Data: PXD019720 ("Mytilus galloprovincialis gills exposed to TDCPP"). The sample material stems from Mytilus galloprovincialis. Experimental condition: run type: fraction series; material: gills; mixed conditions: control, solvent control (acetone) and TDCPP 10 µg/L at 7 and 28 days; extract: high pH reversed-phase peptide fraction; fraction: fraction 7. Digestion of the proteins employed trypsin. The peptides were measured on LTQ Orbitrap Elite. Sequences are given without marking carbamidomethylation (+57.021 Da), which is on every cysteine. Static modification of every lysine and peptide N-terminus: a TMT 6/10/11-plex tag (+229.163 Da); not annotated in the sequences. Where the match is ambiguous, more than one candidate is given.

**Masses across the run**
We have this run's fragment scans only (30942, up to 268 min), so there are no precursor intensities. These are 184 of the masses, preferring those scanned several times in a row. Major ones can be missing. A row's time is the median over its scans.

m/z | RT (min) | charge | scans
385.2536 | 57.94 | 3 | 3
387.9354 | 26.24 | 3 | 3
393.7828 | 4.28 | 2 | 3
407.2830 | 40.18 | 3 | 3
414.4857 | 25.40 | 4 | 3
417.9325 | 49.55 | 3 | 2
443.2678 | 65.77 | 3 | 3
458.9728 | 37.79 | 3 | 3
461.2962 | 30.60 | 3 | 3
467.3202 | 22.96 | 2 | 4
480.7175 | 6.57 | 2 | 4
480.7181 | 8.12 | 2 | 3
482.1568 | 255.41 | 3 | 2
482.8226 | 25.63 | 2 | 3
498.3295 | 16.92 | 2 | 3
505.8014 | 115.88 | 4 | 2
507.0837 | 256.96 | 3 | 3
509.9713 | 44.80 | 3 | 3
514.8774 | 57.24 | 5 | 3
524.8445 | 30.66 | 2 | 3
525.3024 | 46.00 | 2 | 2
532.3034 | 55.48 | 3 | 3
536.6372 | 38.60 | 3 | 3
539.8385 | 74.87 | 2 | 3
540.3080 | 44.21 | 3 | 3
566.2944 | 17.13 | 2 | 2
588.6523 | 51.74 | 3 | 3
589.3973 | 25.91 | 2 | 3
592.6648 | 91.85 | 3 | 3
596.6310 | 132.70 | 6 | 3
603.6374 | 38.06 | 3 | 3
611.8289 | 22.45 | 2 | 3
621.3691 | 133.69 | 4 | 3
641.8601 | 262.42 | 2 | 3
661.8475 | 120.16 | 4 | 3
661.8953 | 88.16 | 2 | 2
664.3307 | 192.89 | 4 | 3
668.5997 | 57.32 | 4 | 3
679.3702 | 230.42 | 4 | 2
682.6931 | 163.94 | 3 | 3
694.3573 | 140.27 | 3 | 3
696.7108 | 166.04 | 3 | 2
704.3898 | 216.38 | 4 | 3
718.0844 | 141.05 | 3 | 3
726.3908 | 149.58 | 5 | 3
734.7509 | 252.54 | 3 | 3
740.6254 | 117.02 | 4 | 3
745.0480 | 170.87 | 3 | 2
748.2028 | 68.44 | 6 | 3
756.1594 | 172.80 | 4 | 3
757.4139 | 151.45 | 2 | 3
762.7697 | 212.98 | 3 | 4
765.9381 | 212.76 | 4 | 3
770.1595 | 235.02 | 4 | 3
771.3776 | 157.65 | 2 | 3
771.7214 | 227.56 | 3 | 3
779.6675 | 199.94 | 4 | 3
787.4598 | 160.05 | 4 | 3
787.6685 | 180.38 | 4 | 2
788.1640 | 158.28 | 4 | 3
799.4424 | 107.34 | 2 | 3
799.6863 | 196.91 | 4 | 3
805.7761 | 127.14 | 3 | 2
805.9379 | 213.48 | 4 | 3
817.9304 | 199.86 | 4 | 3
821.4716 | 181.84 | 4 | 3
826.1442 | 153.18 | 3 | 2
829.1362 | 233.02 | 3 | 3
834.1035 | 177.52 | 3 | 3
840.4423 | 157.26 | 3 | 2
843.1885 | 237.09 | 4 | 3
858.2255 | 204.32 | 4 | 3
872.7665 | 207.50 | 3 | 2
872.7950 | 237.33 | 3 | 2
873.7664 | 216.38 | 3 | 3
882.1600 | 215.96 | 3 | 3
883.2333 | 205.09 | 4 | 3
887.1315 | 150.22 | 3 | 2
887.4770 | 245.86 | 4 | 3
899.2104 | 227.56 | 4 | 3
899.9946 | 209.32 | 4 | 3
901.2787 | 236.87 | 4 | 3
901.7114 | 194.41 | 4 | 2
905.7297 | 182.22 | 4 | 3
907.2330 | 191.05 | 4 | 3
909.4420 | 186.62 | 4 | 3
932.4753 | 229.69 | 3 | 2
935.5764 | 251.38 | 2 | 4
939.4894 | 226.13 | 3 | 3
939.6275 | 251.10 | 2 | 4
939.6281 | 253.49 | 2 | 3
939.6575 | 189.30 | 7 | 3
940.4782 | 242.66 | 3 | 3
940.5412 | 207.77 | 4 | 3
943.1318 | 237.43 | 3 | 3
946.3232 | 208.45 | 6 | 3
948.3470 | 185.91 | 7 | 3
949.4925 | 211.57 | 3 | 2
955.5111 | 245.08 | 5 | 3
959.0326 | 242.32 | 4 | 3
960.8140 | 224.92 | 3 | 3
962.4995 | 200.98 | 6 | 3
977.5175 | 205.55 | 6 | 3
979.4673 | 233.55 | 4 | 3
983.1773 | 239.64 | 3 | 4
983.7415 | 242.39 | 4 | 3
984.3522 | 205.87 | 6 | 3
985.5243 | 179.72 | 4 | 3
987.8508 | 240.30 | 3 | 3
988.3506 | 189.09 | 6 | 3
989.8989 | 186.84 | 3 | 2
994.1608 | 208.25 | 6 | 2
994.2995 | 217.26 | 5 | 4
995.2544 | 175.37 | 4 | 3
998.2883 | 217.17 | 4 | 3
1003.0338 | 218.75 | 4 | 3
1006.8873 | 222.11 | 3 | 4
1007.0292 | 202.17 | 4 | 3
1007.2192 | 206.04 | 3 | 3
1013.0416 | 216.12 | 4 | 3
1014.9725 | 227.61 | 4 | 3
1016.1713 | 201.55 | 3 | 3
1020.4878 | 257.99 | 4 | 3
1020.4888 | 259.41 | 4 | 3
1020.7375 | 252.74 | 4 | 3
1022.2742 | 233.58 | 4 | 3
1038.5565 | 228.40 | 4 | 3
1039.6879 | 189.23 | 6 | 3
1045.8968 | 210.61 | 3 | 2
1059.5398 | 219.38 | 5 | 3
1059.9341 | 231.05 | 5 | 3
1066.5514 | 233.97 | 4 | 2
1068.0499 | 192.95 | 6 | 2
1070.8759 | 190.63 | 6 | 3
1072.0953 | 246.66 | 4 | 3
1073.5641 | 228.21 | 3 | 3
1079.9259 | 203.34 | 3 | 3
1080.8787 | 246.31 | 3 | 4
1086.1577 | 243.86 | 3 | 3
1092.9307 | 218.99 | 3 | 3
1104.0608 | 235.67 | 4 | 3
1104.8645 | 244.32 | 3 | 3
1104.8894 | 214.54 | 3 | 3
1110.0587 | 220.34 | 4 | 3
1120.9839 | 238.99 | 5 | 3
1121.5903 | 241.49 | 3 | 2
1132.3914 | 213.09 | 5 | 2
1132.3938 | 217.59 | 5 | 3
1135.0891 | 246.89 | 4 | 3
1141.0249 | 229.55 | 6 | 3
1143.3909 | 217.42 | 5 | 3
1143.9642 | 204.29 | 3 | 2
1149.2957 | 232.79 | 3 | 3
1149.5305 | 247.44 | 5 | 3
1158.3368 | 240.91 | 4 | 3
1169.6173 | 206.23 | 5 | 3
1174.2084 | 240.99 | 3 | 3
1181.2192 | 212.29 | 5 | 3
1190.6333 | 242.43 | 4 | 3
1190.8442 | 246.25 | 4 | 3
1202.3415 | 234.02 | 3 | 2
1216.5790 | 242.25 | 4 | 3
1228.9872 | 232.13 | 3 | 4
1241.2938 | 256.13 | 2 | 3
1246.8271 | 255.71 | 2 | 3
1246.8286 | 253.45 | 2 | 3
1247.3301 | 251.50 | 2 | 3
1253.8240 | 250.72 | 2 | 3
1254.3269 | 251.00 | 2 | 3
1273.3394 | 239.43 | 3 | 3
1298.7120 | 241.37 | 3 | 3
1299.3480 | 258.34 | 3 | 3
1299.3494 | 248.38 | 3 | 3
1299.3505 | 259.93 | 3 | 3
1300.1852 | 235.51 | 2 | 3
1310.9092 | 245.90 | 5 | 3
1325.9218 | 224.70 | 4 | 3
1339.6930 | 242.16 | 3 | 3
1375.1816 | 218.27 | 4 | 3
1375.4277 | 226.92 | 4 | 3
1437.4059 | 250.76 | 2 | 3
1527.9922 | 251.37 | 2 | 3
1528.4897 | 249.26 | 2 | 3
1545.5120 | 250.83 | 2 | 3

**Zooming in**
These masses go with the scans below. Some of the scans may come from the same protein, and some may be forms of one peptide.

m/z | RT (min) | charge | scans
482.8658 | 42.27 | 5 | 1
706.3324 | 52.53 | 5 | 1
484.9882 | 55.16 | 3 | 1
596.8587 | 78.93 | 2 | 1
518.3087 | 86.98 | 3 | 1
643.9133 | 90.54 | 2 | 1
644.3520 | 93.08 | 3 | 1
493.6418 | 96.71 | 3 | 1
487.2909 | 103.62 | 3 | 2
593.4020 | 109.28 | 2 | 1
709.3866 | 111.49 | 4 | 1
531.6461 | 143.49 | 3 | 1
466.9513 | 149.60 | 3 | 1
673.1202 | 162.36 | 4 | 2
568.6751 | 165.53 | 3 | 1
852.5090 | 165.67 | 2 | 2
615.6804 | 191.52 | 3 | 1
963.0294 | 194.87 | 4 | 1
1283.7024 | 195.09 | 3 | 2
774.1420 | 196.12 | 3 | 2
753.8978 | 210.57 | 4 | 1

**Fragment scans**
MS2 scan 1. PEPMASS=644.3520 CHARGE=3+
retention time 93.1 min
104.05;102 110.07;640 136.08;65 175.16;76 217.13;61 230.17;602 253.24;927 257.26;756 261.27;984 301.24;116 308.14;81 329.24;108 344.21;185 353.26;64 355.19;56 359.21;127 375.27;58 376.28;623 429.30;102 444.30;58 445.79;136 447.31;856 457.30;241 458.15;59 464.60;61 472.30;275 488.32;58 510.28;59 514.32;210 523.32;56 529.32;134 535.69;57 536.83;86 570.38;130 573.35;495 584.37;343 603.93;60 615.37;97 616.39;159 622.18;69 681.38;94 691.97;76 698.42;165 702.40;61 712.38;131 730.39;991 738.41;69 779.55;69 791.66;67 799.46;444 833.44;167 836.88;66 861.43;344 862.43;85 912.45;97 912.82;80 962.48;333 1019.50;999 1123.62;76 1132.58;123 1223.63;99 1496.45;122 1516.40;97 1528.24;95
Fragment matches: 376.28 (y(1)) | 447.31 (y(2)) | 584.37 (y(3)) | 698.42 (y(4)) | 799.46 (y(5)) | 344.21 (b(1)) | 457.30 (b(2)) | 514.32 (b(3)) | 730.39 (b(5)) | 861.43 (b(6)) | 962.48 (b(7)) | 1019.50 (b(8)) | 1132.58 (b(9)) | 681.38 (y(4)-NH3) | 712.38 (b(5)-H2O) | 429.30 (a(2)) | 702.40 (a(5)) | 833.44 (a(6)) | 104.05 (imm M) | 110.07 (imm H) | 230.17 (whole tag)
Call: NLGESMTGITNHAK
Chance of being right: 99%
From: Talin (MGAL_10B081162, A0A8B6F0P5)

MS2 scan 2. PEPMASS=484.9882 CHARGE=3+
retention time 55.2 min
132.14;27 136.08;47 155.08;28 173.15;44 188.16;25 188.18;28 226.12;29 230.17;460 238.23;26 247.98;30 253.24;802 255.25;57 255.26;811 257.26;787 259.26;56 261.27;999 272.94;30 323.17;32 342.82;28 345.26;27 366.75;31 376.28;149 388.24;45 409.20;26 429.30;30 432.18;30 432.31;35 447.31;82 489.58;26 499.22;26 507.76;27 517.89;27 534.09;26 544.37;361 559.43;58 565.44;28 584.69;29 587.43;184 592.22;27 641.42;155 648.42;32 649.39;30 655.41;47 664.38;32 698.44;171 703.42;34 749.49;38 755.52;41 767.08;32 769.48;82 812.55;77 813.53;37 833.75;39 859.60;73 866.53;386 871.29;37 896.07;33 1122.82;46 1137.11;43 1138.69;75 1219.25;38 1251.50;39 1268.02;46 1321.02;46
Fragment matches: 376.28 (y(1)) | 447.31 (y(2)) | 544.37 (y(3)) | 641.42 (y(4)) | 698.44 (y(5)) | 769.48 (y(6)) | 866.53 (y(7)) | 587.43 (b(1)) | 755.52 (b(3)) | 429.30 (y(2)-H2O) | 559.43 (a(1)) | 226.12 (internal PAG) | 323.17 (internal PAGP) | 230.17 (whole tag)
Call: KPAGPPAK
Chance of being right: 99%
From: High mobility group protein B1 (MGAL_10B077304, A0A8B6H1K1)

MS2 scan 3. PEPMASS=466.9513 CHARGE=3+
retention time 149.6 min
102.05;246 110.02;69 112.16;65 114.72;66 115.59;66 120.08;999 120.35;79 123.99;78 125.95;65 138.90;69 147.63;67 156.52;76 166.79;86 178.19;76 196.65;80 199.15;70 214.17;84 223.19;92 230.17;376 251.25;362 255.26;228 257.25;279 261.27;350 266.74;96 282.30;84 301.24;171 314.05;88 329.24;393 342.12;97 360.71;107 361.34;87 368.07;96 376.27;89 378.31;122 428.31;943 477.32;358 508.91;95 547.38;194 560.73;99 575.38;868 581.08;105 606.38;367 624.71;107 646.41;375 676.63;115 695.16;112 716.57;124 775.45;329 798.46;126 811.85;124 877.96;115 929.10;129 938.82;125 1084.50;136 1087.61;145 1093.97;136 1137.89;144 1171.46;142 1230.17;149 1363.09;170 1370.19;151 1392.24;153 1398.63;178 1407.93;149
Fragment matches: 376.27 (y(1)) | 477.32 (y(2)) | 329.24 (b(1)) | 428.31 (b(2)) | 575.38 (b(3)) | 646.41 (b(4)) | 775.45 (b(5)) | 606.38 (y(3)-H2O) | 301.24 (a(1)) | 547.38 (a(3)) | 102.05 (imm E) | 120.08 (imm F) | 230.17 (whole tag)
Call: VVFAEFTK
Chance of being right: 99%
From: High mobility group protein B1 (MGAL_10B077304, A0A8B6H1K1)

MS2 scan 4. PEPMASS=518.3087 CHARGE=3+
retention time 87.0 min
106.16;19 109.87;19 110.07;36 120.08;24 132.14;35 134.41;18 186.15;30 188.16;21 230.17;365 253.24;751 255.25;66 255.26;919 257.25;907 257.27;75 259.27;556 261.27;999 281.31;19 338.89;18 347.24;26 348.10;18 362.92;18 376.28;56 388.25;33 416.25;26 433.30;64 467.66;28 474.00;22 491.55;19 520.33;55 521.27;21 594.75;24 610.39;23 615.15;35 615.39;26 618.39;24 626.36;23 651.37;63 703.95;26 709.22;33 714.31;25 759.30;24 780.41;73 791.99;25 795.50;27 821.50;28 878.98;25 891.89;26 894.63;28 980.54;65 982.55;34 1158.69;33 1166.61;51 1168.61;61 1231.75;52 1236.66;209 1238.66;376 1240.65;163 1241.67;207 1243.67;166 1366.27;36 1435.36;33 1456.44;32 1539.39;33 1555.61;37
Fragment matches: 376.28 (y(1)) | 433.30 (y(2)) | 520.33 (y(3)) | 651.37 (y(4)) | 780.41 (y(5)) | 416.25 (b(1)) | 388.25 (a(1)) | 230.17 (whole tag)
Call: WKEMSGK
Chance of being right: 90%
From: High mobility group protein B1 (MGAL_10B077304, A0A8B6H1K1)

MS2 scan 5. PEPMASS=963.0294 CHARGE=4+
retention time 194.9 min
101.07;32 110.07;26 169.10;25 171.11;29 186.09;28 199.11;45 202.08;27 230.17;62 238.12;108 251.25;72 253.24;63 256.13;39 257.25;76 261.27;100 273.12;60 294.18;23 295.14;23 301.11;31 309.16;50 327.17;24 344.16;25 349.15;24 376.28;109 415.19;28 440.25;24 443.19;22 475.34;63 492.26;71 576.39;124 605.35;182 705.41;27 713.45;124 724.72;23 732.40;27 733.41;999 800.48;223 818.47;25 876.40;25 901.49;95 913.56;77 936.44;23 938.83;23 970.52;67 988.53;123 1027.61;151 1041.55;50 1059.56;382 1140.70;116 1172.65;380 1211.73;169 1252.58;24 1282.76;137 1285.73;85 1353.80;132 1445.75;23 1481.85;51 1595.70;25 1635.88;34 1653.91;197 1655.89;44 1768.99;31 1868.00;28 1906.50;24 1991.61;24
Fragment matches: 376.28 (y(1)) | 475.34 (y(2)) | 576.39 (y(3)) | 713.45 (y(4)) | 800.48 (y(5)) | 913.56 (y(6)) | 1027.61 (y(7)) | 1140.70 (y(8)) | 1211.73 (y(9)) | 1282.76 (y(10)) | 1353.80 (y(11)) | 1481.85 (y(12)) | 1653.91 (y(14)) | 492.26 (b(2)) | 605.35 (b(3)) | 733.41 (b(4)) | 901.49 (b(6)) | 988.53 (b(7)) | 1059.56 (b(8)) | 1172.65 (b(9)) | 1285.73 (b(10)) | 970.52 (b(7)-H2O) | 1041.55 (b(8)-H2O) | 705.41 (a(4)) | 169.10 (internal PA) | 171.11 (internal IG) | 186.09 (internal NA) | 199.11 (internal PT) | 202.08 (internal SN) | 238.12 (internal PAS-H2O) | 256.13 (internal PAS) | 273.12 (internal ASN) | 301.11 (internal GDQ) | 327.17 (internal PASA) | 344.16 (internal AASN) | 440.25 (internal PASAL) | 101.07 (imm Q) | 110.07 (imm H) | 230.17 (whole tag)
Call: DFIQPASALIAASNAANPTIGDQAAALNLSHTVK
Chance of being right: 99%
From: Talin (MGAL_10B081162, A0A8B6F0P5)

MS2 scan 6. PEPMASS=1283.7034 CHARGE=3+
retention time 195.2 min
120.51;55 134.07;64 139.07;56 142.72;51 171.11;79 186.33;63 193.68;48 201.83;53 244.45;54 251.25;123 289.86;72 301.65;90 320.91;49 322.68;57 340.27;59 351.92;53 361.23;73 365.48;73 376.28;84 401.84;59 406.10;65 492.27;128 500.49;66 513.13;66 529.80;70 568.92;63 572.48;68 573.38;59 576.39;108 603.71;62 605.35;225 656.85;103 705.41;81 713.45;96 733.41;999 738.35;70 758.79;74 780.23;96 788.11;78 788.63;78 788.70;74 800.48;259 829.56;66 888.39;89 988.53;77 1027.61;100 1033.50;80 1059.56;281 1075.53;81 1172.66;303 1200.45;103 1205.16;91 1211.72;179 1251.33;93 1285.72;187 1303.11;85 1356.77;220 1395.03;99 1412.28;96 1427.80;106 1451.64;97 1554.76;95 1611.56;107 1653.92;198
The same neutral mass as scan 5, in a different charge state and at about the same time. Shared peaks include that scan's b(10), y(1), y(3), y(4), y(5), y(7), y(9) and y(14).
Fragment matches: 376.28 (y(1)) | 576.39 (y(3)) | 713.45 (y(4)) | 800.48 (y(5)) | 1027.61 (y(7)) | 1211.72 (y(9)) | 1653.92 (y(14)) | 492.27 (b(2)) | 605.35 (b(3)) | 733.41 (b(4)) | 988.53 (b(7)) | 1059.56 (b(8)) | 1172.66 (b(9)) | 1285.72 (b(10)) | 1356.77 (b(11)) | 1427.80 (b(12)) | 705.41 (a(4)) | 171.11 (internal IG)
Call: DFIQPASALIAASNAANPTIGDQAAALNLSHTVK
Chance of being right: 90%
From: Talin (MGAL_10B081162, A0A8B6F0P5)

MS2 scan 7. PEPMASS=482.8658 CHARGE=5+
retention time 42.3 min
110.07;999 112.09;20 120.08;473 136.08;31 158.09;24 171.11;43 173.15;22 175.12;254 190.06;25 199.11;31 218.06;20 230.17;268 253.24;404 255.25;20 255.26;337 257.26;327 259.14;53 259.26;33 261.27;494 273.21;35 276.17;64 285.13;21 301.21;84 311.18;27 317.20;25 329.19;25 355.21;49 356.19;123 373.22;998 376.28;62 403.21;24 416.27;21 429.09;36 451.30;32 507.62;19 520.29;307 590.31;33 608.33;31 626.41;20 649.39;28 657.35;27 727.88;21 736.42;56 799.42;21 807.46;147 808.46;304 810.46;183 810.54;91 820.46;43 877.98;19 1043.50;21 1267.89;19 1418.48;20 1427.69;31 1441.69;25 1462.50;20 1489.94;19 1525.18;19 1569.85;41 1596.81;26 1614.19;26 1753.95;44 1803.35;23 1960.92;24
Fragment matches: 175.12 (y(1)) | 276.17 (y(2)) | 373.22 (y(3)) | 520.29 (y(4)) | 657.35 (y(5)) | 1043.50 (y(9)) | 301.21 (b(1)) | 820.46 (b(11)²⁺) | 1753.95 (b(12)) | 158.09 (y(1)-NH3) | 259.14 (y(2)-NH3) | 355.21 (y(3)-H2O) | 356.19 (y(3)-NH3) | 273.21 (a(1)) | 171.11 (internal PT-CO) | 199.11 (internal PT) | 285.13 (internal HF) | 110.07 (imm H) | 112.09 (imm R-NH3) | 120.08 (imm F) | 230.17 (whole tag)
Call: APKEERPTQGSNHFPTR
Chance of being right: 99%
From: Splicing factor, arginine/serine-rich 12 (MGAL_10B039825, A0A8B6BUN8)

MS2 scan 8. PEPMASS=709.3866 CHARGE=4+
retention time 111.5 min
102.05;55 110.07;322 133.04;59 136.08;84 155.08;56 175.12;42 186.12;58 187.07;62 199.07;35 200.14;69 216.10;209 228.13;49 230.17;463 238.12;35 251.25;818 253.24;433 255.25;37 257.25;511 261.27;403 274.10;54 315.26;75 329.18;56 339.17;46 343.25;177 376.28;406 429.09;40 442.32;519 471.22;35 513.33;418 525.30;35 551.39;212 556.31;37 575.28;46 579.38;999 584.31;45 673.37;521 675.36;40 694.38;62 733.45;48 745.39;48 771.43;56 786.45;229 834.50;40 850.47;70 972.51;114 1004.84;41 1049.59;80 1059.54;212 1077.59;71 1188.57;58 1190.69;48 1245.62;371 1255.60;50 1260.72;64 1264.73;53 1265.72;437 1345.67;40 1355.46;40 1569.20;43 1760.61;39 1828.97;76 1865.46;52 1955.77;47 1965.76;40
Fragment matches: 376.28 (y(1)) | 513.33 (y(2)) | 673.37 (y(3)) | 786.45 (y(4)) | 972.51 (y(6)) | 1059.54 (y(7)) | 1188.57 (y(8)) | 1245.62 (y(9)) | 343.25 (b(1)) | 442.32 (b(2)) | 579.38 (b(3)) | 733.45 (b(5)) | 834.50 (b(6)) | 1049.59 (b(8)) | 525.30 (b(8)²⁺) | 315.26 (a(1)) | 551.39 (a(3)) | 155.08 (internal PG) | 187.07 (internal GE) | 200.14 (internal NL-CO) | 216.10 (internal TN) | 228.13 (internal NL) | 274.10 (internal GES) | 329.18 (internal TNL) | 471.22 (internal PGTTN) | 584.31 (internal PGTTNL) | 102.05 (imm E) | 110.07 (imm H) | 133.04 (imm C(cam)) | 230.17 (whole tag)
Call: IVHPGTTNLITNVGESGEICHK
Chance of being right: 99%
From: Uncharacterized protein (MGAL_10B016429, A0A8B6CE69)

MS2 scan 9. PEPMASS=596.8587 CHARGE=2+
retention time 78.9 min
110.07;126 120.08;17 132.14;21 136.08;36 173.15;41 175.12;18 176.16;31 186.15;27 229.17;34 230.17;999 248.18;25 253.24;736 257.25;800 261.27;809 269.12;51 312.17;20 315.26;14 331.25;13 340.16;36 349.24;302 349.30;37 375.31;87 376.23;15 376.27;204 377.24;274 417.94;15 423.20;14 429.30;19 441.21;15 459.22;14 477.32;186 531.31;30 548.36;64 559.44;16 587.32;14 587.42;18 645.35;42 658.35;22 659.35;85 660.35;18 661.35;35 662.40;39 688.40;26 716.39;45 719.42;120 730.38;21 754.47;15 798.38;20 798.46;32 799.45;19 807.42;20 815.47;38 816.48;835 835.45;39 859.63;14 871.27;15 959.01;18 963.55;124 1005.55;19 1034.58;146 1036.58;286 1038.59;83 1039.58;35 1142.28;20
Fragment matches: 376.27 (y(1)) | 477.32 (y(2)) | 548.36 (y(3)) | 662.40 (y(4)) | 719.42 (y(5)) | 816.48 (y(6)) | 377.24 (b(1)) | 531.31 (b(3)) | 645.35 (b(4)) | 716.39 (b(5)) | 798.46 (y(6)-H2O) | 799.45 (y(6)-NH3) | 349.24 (a(1)) | 688.40 (a(5)) | 269.12 (internal PGN) | 340.16 (internal PGNA) | 441.21 (internal PGNAT) | 120.08 (imm F) | 230.17 (whole tag)
Call: FPGNATK
Chance of being right: 99%
From: Neuronal calcium sensor 1 (MGAL_10B061977, A0A8B6H2I3)

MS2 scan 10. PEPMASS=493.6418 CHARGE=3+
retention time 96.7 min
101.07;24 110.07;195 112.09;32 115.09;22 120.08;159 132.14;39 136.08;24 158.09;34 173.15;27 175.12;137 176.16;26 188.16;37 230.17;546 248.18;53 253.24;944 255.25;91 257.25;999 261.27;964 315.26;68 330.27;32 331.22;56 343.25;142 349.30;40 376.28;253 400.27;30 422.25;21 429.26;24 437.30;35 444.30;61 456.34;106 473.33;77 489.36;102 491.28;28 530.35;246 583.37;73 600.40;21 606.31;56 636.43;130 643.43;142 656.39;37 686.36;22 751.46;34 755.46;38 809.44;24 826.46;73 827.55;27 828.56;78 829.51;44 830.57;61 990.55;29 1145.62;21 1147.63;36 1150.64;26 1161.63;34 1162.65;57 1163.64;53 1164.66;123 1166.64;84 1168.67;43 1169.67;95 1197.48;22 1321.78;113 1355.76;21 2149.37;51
Fragment matches: 376.28 (y(1)) | 489.36 (y(2)) | 636.43 (y(3)) | 751.46 (y(4)) | 331.22 (b(1)) | 444.30 (b(2)) | 600.40 (b(3)) | 422.25 (b(5)²⁺) | 990.55 (b(6)) | 583.37 (b(3)-NH3) | 826.46 (b(5)-NH3) | 101.07 (imm Q) | 112.09 (imm R-NH3) | 120.08 (imm F) | 230.17 (whole tag)
Call: TLRQDFLK
Chance of being right: 90%
From: Uncharacterized protein (MGAL_10B016429, A0A8B6CE69)

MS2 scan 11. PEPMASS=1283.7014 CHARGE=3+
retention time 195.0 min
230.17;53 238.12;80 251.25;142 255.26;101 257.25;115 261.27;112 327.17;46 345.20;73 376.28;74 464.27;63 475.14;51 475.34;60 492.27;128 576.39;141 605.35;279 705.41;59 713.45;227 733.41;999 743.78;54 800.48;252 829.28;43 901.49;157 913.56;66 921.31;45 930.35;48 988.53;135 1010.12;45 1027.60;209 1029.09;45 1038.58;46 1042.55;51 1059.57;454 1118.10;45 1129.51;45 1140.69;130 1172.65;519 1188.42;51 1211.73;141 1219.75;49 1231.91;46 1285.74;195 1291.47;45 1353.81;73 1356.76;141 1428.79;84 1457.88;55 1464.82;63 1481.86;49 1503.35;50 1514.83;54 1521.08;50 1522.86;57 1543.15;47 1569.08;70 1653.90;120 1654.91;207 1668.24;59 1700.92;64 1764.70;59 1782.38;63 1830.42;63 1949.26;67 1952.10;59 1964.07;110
Same precursor as scan 6 and at about the same time. Shared peaks include scan 6's b(11), y(1), y(3), y(4), y(5), y(7), y(9) and y(14).
Fragment matches: 376.28 (y(1)) | 475.34 (y(2)) | 576.39 (y(3)) | 713.45 (y(4)) | 800.48 (y(5)) | 913.56 (y(6)) | 1027.60 (y(7)) | 1140.69 (y(8)) | 1211.73 (y(9)) | 1353.81 (y(11)) | 1481.86 (y(12)) | 1653.90 (y(14)) | 345.20 (b(1)) | 492.27 (b(2)) | 605.35 (b(3)) | 733.41 (b(4)) | 901.49 (b(6)) | 988.53 (b(7)) | 1059.57 (b(8)) | 1172.65 (b(9)) | 1285.74 (b(10)) | 1356.76 (b(11)) | 1514.83 (b(13)) | 1464.82 (y(12)-NH3) | 1042.55 (b(8)-NH3) | 464.27 (a(2)) | 705.41 (a(4)) | 327.17 (internal PASA) | 230.17 (whole tag) | 1654.91 (y(14) isotope)
Call: DFIQPASALIAASNAANPTIGDQAAALNLSHTVK
Chance of being right: 99%
From: Talin (MGAL_10B081162, A0A8B6F0P5)

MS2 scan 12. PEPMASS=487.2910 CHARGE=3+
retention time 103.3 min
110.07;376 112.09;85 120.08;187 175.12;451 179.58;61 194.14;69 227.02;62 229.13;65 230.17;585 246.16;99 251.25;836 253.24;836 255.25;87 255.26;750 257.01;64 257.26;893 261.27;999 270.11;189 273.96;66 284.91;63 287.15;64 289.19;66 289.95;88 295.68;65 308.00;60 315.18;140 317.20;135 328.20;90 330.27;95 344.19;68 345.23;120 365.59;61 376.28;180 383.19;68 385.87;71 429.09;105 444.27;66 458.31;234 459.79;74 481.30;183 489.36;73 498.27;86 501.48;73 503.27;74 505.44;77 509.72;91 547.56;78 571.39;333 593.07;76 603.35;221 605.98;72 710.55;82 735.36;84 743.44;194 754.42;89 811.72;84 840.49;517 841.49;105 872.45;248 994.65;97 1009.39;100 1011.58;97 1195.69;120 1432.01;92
Fragment matches: 175.12 (y(1)) | 246.16 (y(2)) | 345.23 (y(3)) | 458.31 (y(4)) | 571.39 (y(5)) | 743.44 (y(7)) | 840.49 (y(8)) | 317.20 (b(1)) | 229.13 (y(2)-NH3) | 328.20 (y(3)-NH3) | 603.35 (b(3)-NH3) | 872.45 (b(6)-NH3) | 270.11 (internal PGD) | 383.19 (internal PGDI) | 112.09 (imm R-NH3) | 120.08 (imm F) | 230.17 (whole tag)
Call: SFRPGDIIVAR
Chance of being right: 99%
From: Exosome complex component CSL4 (MGAL_10B047078, A0A8B6E2Z6)

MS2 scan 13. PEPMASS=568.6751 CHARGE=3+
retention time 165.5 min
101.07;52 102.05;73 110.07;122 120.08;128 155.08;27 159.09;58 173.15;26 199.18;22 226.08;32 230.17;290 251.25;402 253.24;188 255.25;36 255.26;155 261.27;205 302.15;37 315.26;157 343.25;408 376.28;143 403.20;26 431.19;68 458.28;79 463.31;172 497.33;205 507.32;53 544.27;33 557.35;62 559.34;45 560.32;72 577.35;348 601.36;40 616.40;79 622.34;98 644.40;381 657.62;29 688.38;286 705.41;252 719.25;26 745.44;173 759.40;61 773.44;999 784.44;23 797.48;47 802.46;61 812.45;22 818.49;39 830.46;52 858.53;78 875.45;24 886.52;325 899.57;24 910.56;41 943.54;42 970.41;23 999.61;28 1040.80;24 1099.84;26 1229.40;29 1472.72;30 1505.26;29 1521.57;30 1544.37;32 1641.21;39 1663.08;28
Fragment matches: 376.28 (y(1)) | 463.31 (y(2)) | 577.35 (y(3)) | 705.41 (y(4)) | 818.49 (y(5)) | 343.25 (b(1)) | 497.33 (b(3)) | 644.40 (b(4)) | 773.44 (b(5)) | 886.52 (b(6)) | 999.61 (b(7)) | 559.34 (y(3)-H2O) | 560.32 (y(3)-NH3) | 688.38 (y(4)-NH3) | 315.26 (a(1)) | 616.40 (a(4)) | 745.44 (a(5)) | 155.08 (internal PG) | 302.15 (internal PGF) | 431.19 (internal PGFE) | 544.27 (internal PGFEL) | 101.07 (imm Q) | 102.05 (imm E) | 120.08 (imm F) | 230.17 (whole tag)
Call: IPGFELIQNSK
Chance of being right: 99%
From: Reelin domain-containing protein (AM593_03219, A0A3L5TUU4)
Likely co-fragmented peptide: DLVSWIHDMK [z=3] - 458.28 (b(2)) | 507.32 (y(2)) | 557.35 (b(3)) | 622.34 (y(3)) | 759.40 (y(4)) | 830.46 (b(5)) | 943.54 (b(6))

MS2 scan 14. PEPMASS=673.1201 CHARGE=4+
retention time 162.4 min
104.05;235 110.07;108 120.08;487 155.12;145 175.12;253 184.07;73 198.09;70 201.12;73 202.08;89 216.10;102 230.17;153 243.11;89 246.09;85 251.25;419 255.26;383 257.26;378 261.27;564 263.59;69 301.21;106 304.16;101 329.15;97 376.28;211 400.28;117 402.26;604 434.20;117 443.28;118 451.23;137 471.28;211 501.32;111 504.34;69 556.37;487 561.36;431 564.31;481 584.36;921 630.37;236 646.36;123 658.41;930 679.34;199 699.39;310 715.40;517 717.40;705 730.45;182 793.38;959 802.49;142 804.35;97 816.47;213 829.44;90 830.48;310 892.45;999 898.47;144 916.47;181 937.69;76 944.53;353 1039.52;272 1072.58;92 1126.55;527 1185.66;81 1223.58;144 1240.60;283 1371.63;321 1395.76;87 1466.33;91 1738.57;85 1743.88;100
Fragment matches: 376.28 (y(1)) | 504.34 (y(2)) | 561.36 (y(3)) | 658.41 (y(4)) | 816.47 (y(6)) | 301.21 (b(1)) | 400.28 (b(2)) | 501.32 (b(3)) | 630.37 (b(4)) | 717.40 (b(5)) | 830.48 (b(6)) | 944.53 (b(7)) | 1072.58 (b(8)) | 1185.66 (b(9)) | 699.39 (b(5)-H2O) | 1395.76 (b(11)-NH3) | 802.49 (a(6)) | 230.17 (whole tag)
Call: AVTESINQLINTCTVSAPGQK
Chance of being right: 99%
From: Talin (MGAL_10B081162, A0A8B6F0P5)

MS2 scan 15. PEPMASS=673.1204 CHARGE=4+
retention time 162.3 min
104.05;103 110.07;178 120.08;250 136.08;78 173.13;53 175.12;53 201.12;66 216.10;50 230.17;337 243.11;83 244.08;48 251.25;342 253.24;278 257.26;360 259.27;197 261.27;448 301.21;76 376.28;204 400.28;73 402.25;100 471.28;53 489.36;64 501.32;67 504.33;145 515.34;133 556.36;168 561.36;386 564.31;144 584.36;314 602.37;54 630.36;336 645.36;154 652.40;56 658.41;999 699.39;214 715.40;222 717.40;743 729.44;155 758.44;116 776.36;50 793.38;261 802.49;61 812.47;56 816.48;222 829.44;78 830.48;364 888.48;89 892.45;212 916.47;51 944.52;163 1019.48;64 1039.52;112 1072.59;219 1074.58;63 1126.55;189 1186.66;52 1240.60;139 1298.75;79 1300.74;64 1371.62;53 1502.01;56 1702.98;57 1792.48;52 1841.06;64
The same precursor as scan 14 and at about the same time. Recurring here: that scan's b(6), b(7), b(8), y(1), y(2), y(3), y(4) and y(6).
Fragment matches: 376.28 (y(1)) | 504.33 (y(2)) | 561.36 (y(3)) | 658.41 (y(4)) | 729.44 (y(5)) | 816.48 (y(6)) | 301.21 (b(1)) | 400.28 (b(2)) | 501.32 (b(3)) | 630.36 (b(4)) | 717.40 (b(5)) | 830.48 (b(6)) | 944.52 (b(7)) | 1072.59 (b(8)) | 1298.75 (b(10)) | 699.39 (b(5)-H2O) | 812.47 (b(6)-H2O) | 602.37 (a(4)) | 802.49 (a(6)) | 173.13 (internal VT-CO) | 201.12 (internal VT) | 216.10 (internal NT) | 243.11 (internal NQ) | 230.17 (whole tag)
Call: AVTESINQLINTCTVSAPGQK
Chance of being right: 99%
From: Talin (MGAL_10B081162, A0A8B6F0P5)

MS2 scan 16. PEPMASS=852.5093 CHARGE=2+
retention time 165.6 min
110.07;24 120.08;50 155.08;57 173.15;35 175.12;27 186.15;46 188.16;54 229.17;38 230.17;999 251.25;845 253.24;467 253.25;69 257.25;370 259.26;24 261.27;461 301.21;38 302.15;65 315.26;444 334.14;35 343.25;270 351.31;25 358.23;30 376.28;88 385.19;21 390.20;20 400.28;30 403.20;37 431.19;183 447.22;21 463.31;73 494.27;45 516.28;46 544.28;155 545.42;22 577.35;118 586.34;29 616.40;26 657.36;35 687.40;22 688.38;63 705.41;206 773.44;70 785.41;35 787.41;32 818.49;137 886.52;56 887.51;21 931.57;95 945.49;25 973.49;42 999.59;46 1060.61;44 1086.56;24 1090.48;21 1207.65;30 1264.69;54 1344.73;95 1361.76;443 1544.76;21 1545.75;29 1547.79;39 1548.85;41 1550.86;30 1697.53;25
The same neutral mass as scan 13, at another charge and at about the same time. Shared peaks include scan 13's b(1), b(5), b(6), y(1), y(2), y(3), y(4) and y(5).
Fragment matches: 376.28 (y(1)) | 463.31 (y(2)) | 577.35 (y(3)) | 705.41 (y(4)) | 818.49 (y(5)) | 931.57 (y(6)) | 1361.76 (y(10)) | 343.25 (b(1)) | 773.44 (b(5)) | 886.52 (b(6)) | 687.40 (y(4)-H2O) | 688.38 (y(4)-NH3) | 1344.73 (y(10)-NH3) | 315.26 (a(1)) | 302.15 (internal PGF) | 334.14 (internal GFE) | 390.20 (internal FEL) | 431.19 (internal PGFE) | 447.22 (internal GFEL) | 544.28 (internal PGFEL) | 657.36 (internal PGFELI) | 120.08 (imm F) | 230.17 (whole tag)
Call: IPGFELIQNSK
Chance of being right: 99%
From: Reelin domain-containing protein (AM593_03219, A0A3L5TUU4)

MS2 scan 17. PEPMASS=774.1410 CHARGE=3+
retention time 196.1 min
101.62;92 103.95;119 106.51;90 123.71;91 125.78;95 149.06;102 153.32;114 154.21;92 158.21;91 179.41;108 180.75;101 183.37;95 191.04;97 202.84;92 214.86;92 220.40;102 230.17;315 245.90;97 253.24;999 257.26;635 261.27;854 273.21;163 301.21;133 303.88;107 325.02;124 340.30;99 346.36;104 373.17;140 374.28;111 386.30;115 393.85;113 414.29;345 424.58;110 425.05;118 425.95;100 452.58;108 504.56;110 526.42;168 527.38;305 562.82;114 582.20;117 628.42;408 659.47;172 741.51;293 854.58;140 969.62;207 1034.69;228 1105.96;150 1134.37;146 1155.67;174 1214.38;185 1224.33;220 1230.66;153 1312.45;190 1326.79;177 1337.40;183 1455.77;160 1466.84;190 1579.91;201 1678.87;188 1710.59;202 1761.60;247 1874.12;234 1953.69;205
Fragment matches: 1034.69 (y(5)) | 1466.84 (y(9)) | 1579.91 (y(10)) | 301.21 (b(1)) | 414.29 (b(2)) | 527.38 (b(3)) | 628.42 (b(4)) | 741.51 (b(5)) | 854.58 (b(6)) | 969.62 (b(7)) | 1155.67 (b(9)) | 273.21 (a(1)) | 386.30 (a(2)) | 230.17 (whole tag)
Call: ALITIIDEGMTSIKK
Chance of being right: 99%
From: Talin (MGAL_10B081162, A0A8B6F0P5)

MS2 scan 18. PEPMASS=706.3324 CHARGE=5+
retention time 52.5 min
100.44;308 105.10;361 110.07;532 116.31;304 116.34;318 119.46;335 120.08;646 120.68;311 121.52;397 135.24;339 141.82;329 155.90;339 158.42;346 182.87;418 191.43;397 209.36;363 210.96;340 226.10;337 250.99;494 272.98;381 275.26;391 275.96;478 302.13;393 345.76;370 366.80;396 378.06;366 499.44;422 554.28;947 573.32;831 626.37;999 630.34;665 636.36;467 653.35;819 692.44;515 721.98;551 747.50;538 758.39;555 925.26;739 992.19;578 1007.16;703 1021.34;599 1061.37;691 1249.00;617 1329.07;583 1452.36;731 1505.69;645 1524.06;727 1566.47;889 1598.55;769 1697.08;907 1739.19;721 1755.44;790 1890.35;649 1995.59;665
Fragment matches: 554.28 (y(5)) | 653.35 (y(6)) | 1505.69 (y(14)) | 573.32 (b(4)) | 630.34 (b(5)) | 758.39 (b(6)) | 110.07 (imm H) | 120.08 (imm F)
Call: GANTGQSSFSTGSMGSAQHSQVSNEAHVGHANR
Chance of being right: 60%
From: Talin (MGAL_10B081162, A0A8B6F0P5), if the peptide is right

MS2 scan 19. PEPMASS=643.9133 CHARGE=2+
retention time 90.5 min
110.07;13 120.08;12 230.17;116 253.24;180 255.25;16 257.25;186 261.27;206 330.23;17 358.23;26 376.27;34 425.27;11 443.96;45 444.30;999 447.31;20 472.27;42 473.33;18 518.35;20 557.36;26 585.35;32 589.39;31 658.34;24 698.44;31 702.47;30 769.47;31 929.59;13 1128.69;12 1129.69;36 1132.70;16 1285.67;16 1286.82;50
Fragment matches: 376.27 (y(1)) | 447.31 (y(2)) | 518.35 (y(3)) | 589.39 (y(4)) | 702.47 (y(5)) | 929.59 (y(7)) | 358.23 (b(1)) | 472.27 (b(2)) | 585.35 (b(3)) | 698.44 (b(4)) | 769.47 (b(5)) | 330.23 (a(1)) | 557.36 (a(3)) | 1286.82 (p) | 230.17 (whole tag)
Call: QNIIAAAK
Chance of being right: 99%
From: Talin (MGAL_10B081162, A0A8B6F0P5)

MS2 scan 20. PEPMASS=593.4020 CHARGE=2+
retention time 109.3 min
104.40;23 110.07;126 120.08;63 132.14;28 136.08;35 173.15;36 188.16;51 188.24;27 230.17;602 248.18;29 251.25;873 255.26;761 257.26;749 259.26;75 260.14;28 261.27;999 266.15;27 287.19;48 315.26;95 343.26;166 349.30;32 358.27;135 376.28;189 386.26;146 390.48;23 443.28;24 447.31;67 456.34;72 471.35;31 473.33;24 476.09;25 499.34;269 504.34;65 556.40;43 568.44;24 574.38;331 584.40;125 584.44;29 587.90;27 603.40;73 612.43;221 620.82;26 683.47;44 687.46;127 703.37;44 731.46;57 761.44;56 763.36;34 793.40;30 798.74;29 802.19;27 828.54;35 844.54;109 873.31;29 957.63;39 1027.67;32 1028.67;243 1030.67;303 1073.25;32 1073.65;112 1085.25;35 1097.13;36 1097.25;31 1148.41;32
Fragment matches: 376.28 (y(1)) | 574.38 (y(3)) | 687.46 (y(4)) | 287.19 (b(1)) | 386.26 (b(2)) | 499.34 (b(3)) | 612.43 (b(4)) | 358.27 (a(2)) | 471.35 (a(3)) | 584.44 (a(4)) | 584.40 (p-H2O²⁺) | 230.17 (whole tag)
Call: GVILPTK
Chance of being right: 35%
From: Activator of Hsp90 ATPase AHSA1-like N-terminal domain-containing protein (MGAL_10B089633, A0A8B6BMX6), if the peptide is right

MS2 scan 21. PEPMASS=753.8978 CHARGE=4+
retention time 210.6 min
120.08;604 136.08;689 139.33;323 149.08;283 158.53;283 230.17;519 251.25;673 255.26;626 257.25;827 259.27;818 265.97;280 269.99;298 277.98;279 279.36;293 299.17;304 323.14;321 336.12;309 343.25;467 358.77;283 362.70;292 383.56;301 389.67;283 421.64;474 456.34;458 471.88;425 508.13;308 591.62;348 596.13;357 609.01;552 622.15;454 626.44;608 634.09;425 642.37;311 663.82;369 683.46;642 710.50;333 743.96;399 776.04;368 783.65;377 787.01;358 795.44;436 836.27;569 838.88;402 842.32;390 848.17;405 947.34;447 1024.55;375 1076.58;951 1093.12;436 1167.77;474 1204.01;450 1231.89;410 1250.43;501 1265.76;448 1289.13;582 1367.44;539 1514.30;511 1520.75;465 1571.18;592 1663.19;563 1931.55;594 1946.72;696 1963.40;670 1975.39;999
Fragment matches: 343.25 (b(1)) | 456.34 (b(2)) | 626.44 (b(4)) | 683.46 (b(5)) | 1076.58 (b(8)) | 120.08 (imm F) | 136.08 (imm Y) | 230.17 (whole tag)
Call: LLLGGYDDFNCNVWDVLKQER
Chance of being right: 90%
From: Guanine nucleotide-binding protein G(I)/G(S)/G(T) subunit beta-1 (MGAL_10B085388, A0A8B6ERM7)

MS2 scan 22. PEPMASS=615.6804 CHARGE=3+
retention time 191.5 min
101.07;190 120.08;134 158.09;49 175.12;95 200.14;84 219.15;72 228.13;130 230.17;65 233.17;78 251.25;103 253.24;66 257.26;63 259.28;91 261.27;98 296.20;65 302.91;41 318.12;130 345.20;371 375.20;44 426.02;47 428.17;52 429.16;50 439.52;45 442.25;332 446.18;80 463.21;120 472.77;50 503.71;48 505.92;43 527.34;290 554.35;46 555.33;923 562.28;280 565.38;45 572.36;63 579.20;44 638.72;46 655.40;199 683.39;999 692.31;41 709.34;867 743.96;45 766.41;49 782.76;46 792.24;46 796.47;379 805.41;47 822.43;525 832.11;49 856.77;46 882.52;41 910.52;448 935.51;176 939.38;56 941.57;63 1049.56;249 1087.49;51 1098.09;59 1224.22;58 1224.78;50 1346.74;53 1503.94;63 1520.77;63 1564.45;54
Fragment matches: 175.12 (y(1)) | 463.21 (y(3)) | 562.28 (y(4)) | 709.34 (y(5)) | 822.43 (y(6)) | 935.51 (y(7)) | 1049.56 (y(8)) | 345.20 (b(1)) | 442.25 (b(2)) | 555.33 (b(3)) | 683.39 (b(4)) | 796.47 (b(5)) | 910.52 (b(6)) | 158.09 (y(1)-NH3) | 318.12 (y(2)-NH3) | 446.18 (y(3)-NH3) | 692.31 (y(5)-NH3) | 805.41 (y(6)-NH3) | 527.34 (a(3)) | 655.40 (a(4)) | 882.52 (a(6)) | 200.14 (internal LN-CO) | 228.13 (internal LN) | 375.20 (internal FVQ) | 101.07 (imm Q) | 120.08 (imm F) | 230.17 (whole tag)
Call: DPIQLNLLFVQCR
Chance of being right: 99%
From: Talin (MGAL_10B081162, A0A8B6F0P5)

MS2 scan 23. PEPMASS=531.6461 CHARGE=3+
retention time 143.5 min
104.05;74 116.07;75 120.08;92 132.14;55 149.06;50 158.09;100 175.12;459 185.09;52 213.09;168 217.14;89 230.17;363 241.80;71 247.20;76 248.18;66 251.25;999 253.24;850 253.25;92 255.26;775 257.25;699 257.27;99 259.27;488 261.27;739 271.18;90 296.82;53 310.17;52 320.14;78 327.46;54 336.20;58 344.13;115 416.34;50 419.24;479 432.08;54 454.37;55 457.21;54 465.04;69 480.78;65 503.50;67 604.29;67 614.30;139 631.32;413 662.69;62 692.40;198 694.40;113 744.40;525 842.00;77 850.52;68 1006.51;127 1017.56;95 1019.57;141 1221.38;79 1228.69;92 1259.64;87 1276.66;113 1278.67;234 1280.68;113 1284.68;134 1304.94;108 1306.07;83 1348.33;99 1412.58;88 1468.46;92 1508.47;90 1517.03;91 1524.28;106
Fragment matches: 175.12 (y(1)) | 419.24 (y(3)) | 631.32 (y(5)) | 744.40 (y(6)) | 1006.51 (y(8)) | 158.09 (y(1)-NH3) | 271.18 (y(2)-NH3) | 614.30 (y(5)-NH3) | 344.13 (internal PDM) | 457.21 (internal IPDM) | 104.05 (imm M) | 120.08 (imm F) | 230.17 (whole tag)
Call: KFDIPDMLR
Chance of being right: 99%
From: Reverse transcriptase domain-containing protein (MGAL_10B035073, A0A8B6E1U5)

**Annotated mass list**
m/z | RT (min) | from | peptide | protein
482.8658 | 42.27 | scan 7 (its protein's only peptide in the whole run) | APKEERPTQGSNHFPTR | Splicing factor, arginine/serine-rich 12 (A0A8B6BUN8) (rests on one peptide)
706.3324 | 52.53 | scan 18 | GANTGQSSFSTGSMGSAQHSQVSNEAHVGHANR (uncertain) | Talin (A0A8B6F0P5), if the peptide is right
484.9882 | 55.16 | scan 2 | KPAGPPAK | High mobility group protein B1 (A0A8B6H1K1)
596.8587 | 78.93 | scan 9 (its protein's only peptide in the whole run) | FPGNATK | Neuronal calcium sensor 1 (A0A8B6H2I3) (rests on one peptide)
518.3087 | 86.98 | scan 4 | WKEMSGK | High mobility group protein B1 (A0A8B6H1K1)
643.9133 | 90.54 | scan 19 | QNIIAAAK | Talin (A0A8B6F0P5)
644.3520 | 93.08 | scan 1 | NLGESMTGITNHAK | Talin (A0A8B6F0P5)
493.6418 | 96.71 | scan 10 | TLRQDFLK | Uncharacterized protein (A0A8B6CE69)
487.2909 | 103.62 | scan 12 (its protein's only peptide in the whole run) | SFRPGDIIVAR | Exosome complex component CSL4 (A0A8B6E2Z6) (rests on one peptide)
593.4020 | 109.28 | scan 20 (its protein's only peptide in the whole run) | GVILPTK (only a guess) | Activator of Hsp90 ATPase AHSA1-like N-terminal domain-containing protein (A0A8B6BMX6), if the peptide is right (rests on one peptide)
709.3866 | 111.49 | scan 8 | IVHPGTTNLITNVGESGEICHK | Uncharacterized protein (A0A8B6CE69)
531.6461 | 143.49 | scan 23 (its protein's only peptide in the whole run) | KFDIPDMLR | Reverse transcriptase domain-containing protein (A0A8B6E1U5) (rests on one peptide)
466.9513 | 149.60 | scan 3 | VVFAEFTK | High mobility group protein B1 (A0A8B6H1K1)
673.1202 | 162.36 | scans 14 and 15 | AVTESINQLINTCTVSAPGQK | Talin (A0A8B6F0P5)
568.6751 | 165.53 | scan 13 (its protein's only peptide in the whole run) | IPGFELIQNSK | Reelin domain-containing protein (A0A3L5TUU4) (rests on one peptide)
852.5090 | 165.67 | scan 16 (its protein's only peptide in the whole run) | IPGFELIQNSK | Reelin domain-containing protein (A0A3L5TUU4) (rests on one peptide)
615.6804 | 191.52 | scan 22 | DPIQLNLLFVQCR | Talin (A0A8B6F0P5)
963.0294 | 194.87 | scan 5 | DFIQPASALIAASNAANPTIGDQAAALNLSHTVK | Talin (A0A8B6F0P5)
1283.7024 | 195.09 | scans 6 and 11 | DFIQPASALIAASNAANPTIGDQAAALNLSHTVK | Talin (A0A8B6F0P5)
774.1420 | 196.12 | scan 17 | ALITIIDEGMTSIKK | Talin (A0A8B6F0P5)
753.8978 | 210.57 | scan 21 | LLLGGYDDFNCNVWDVLKQER | Guanine nucleotide-binding protein G(I)/G(S)/G(T) subunit beta-1 (A0A8B6ERM7)

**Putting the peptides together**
- Scans 1, 5, 6, 11, 14, 15, 17, 19 and 22: 6 peptides of Talin (MGAL_10B081162, A0A8B6F0P5). These scans cover residues 211-223, 509-523, 647-654, 1005-1038, 1354-1374 and 1415-1428 of its 1510 residues. Scan 18 may belong here too.
- Scans 2, 3 and 4: 3 peptides of High mobility group protein B1 (MGAL_10B077304, A0A8B6H1K1). These scans cover residues 35-42, 48-54 and 172-179 of its 205 residues.
- Scans 8 and 10: 2 peptides of Uncharacterized protein (MGAL_10B016429, A0A8B6CE69). These scans cover residues 395-416 and 556-563 of its 566 residues.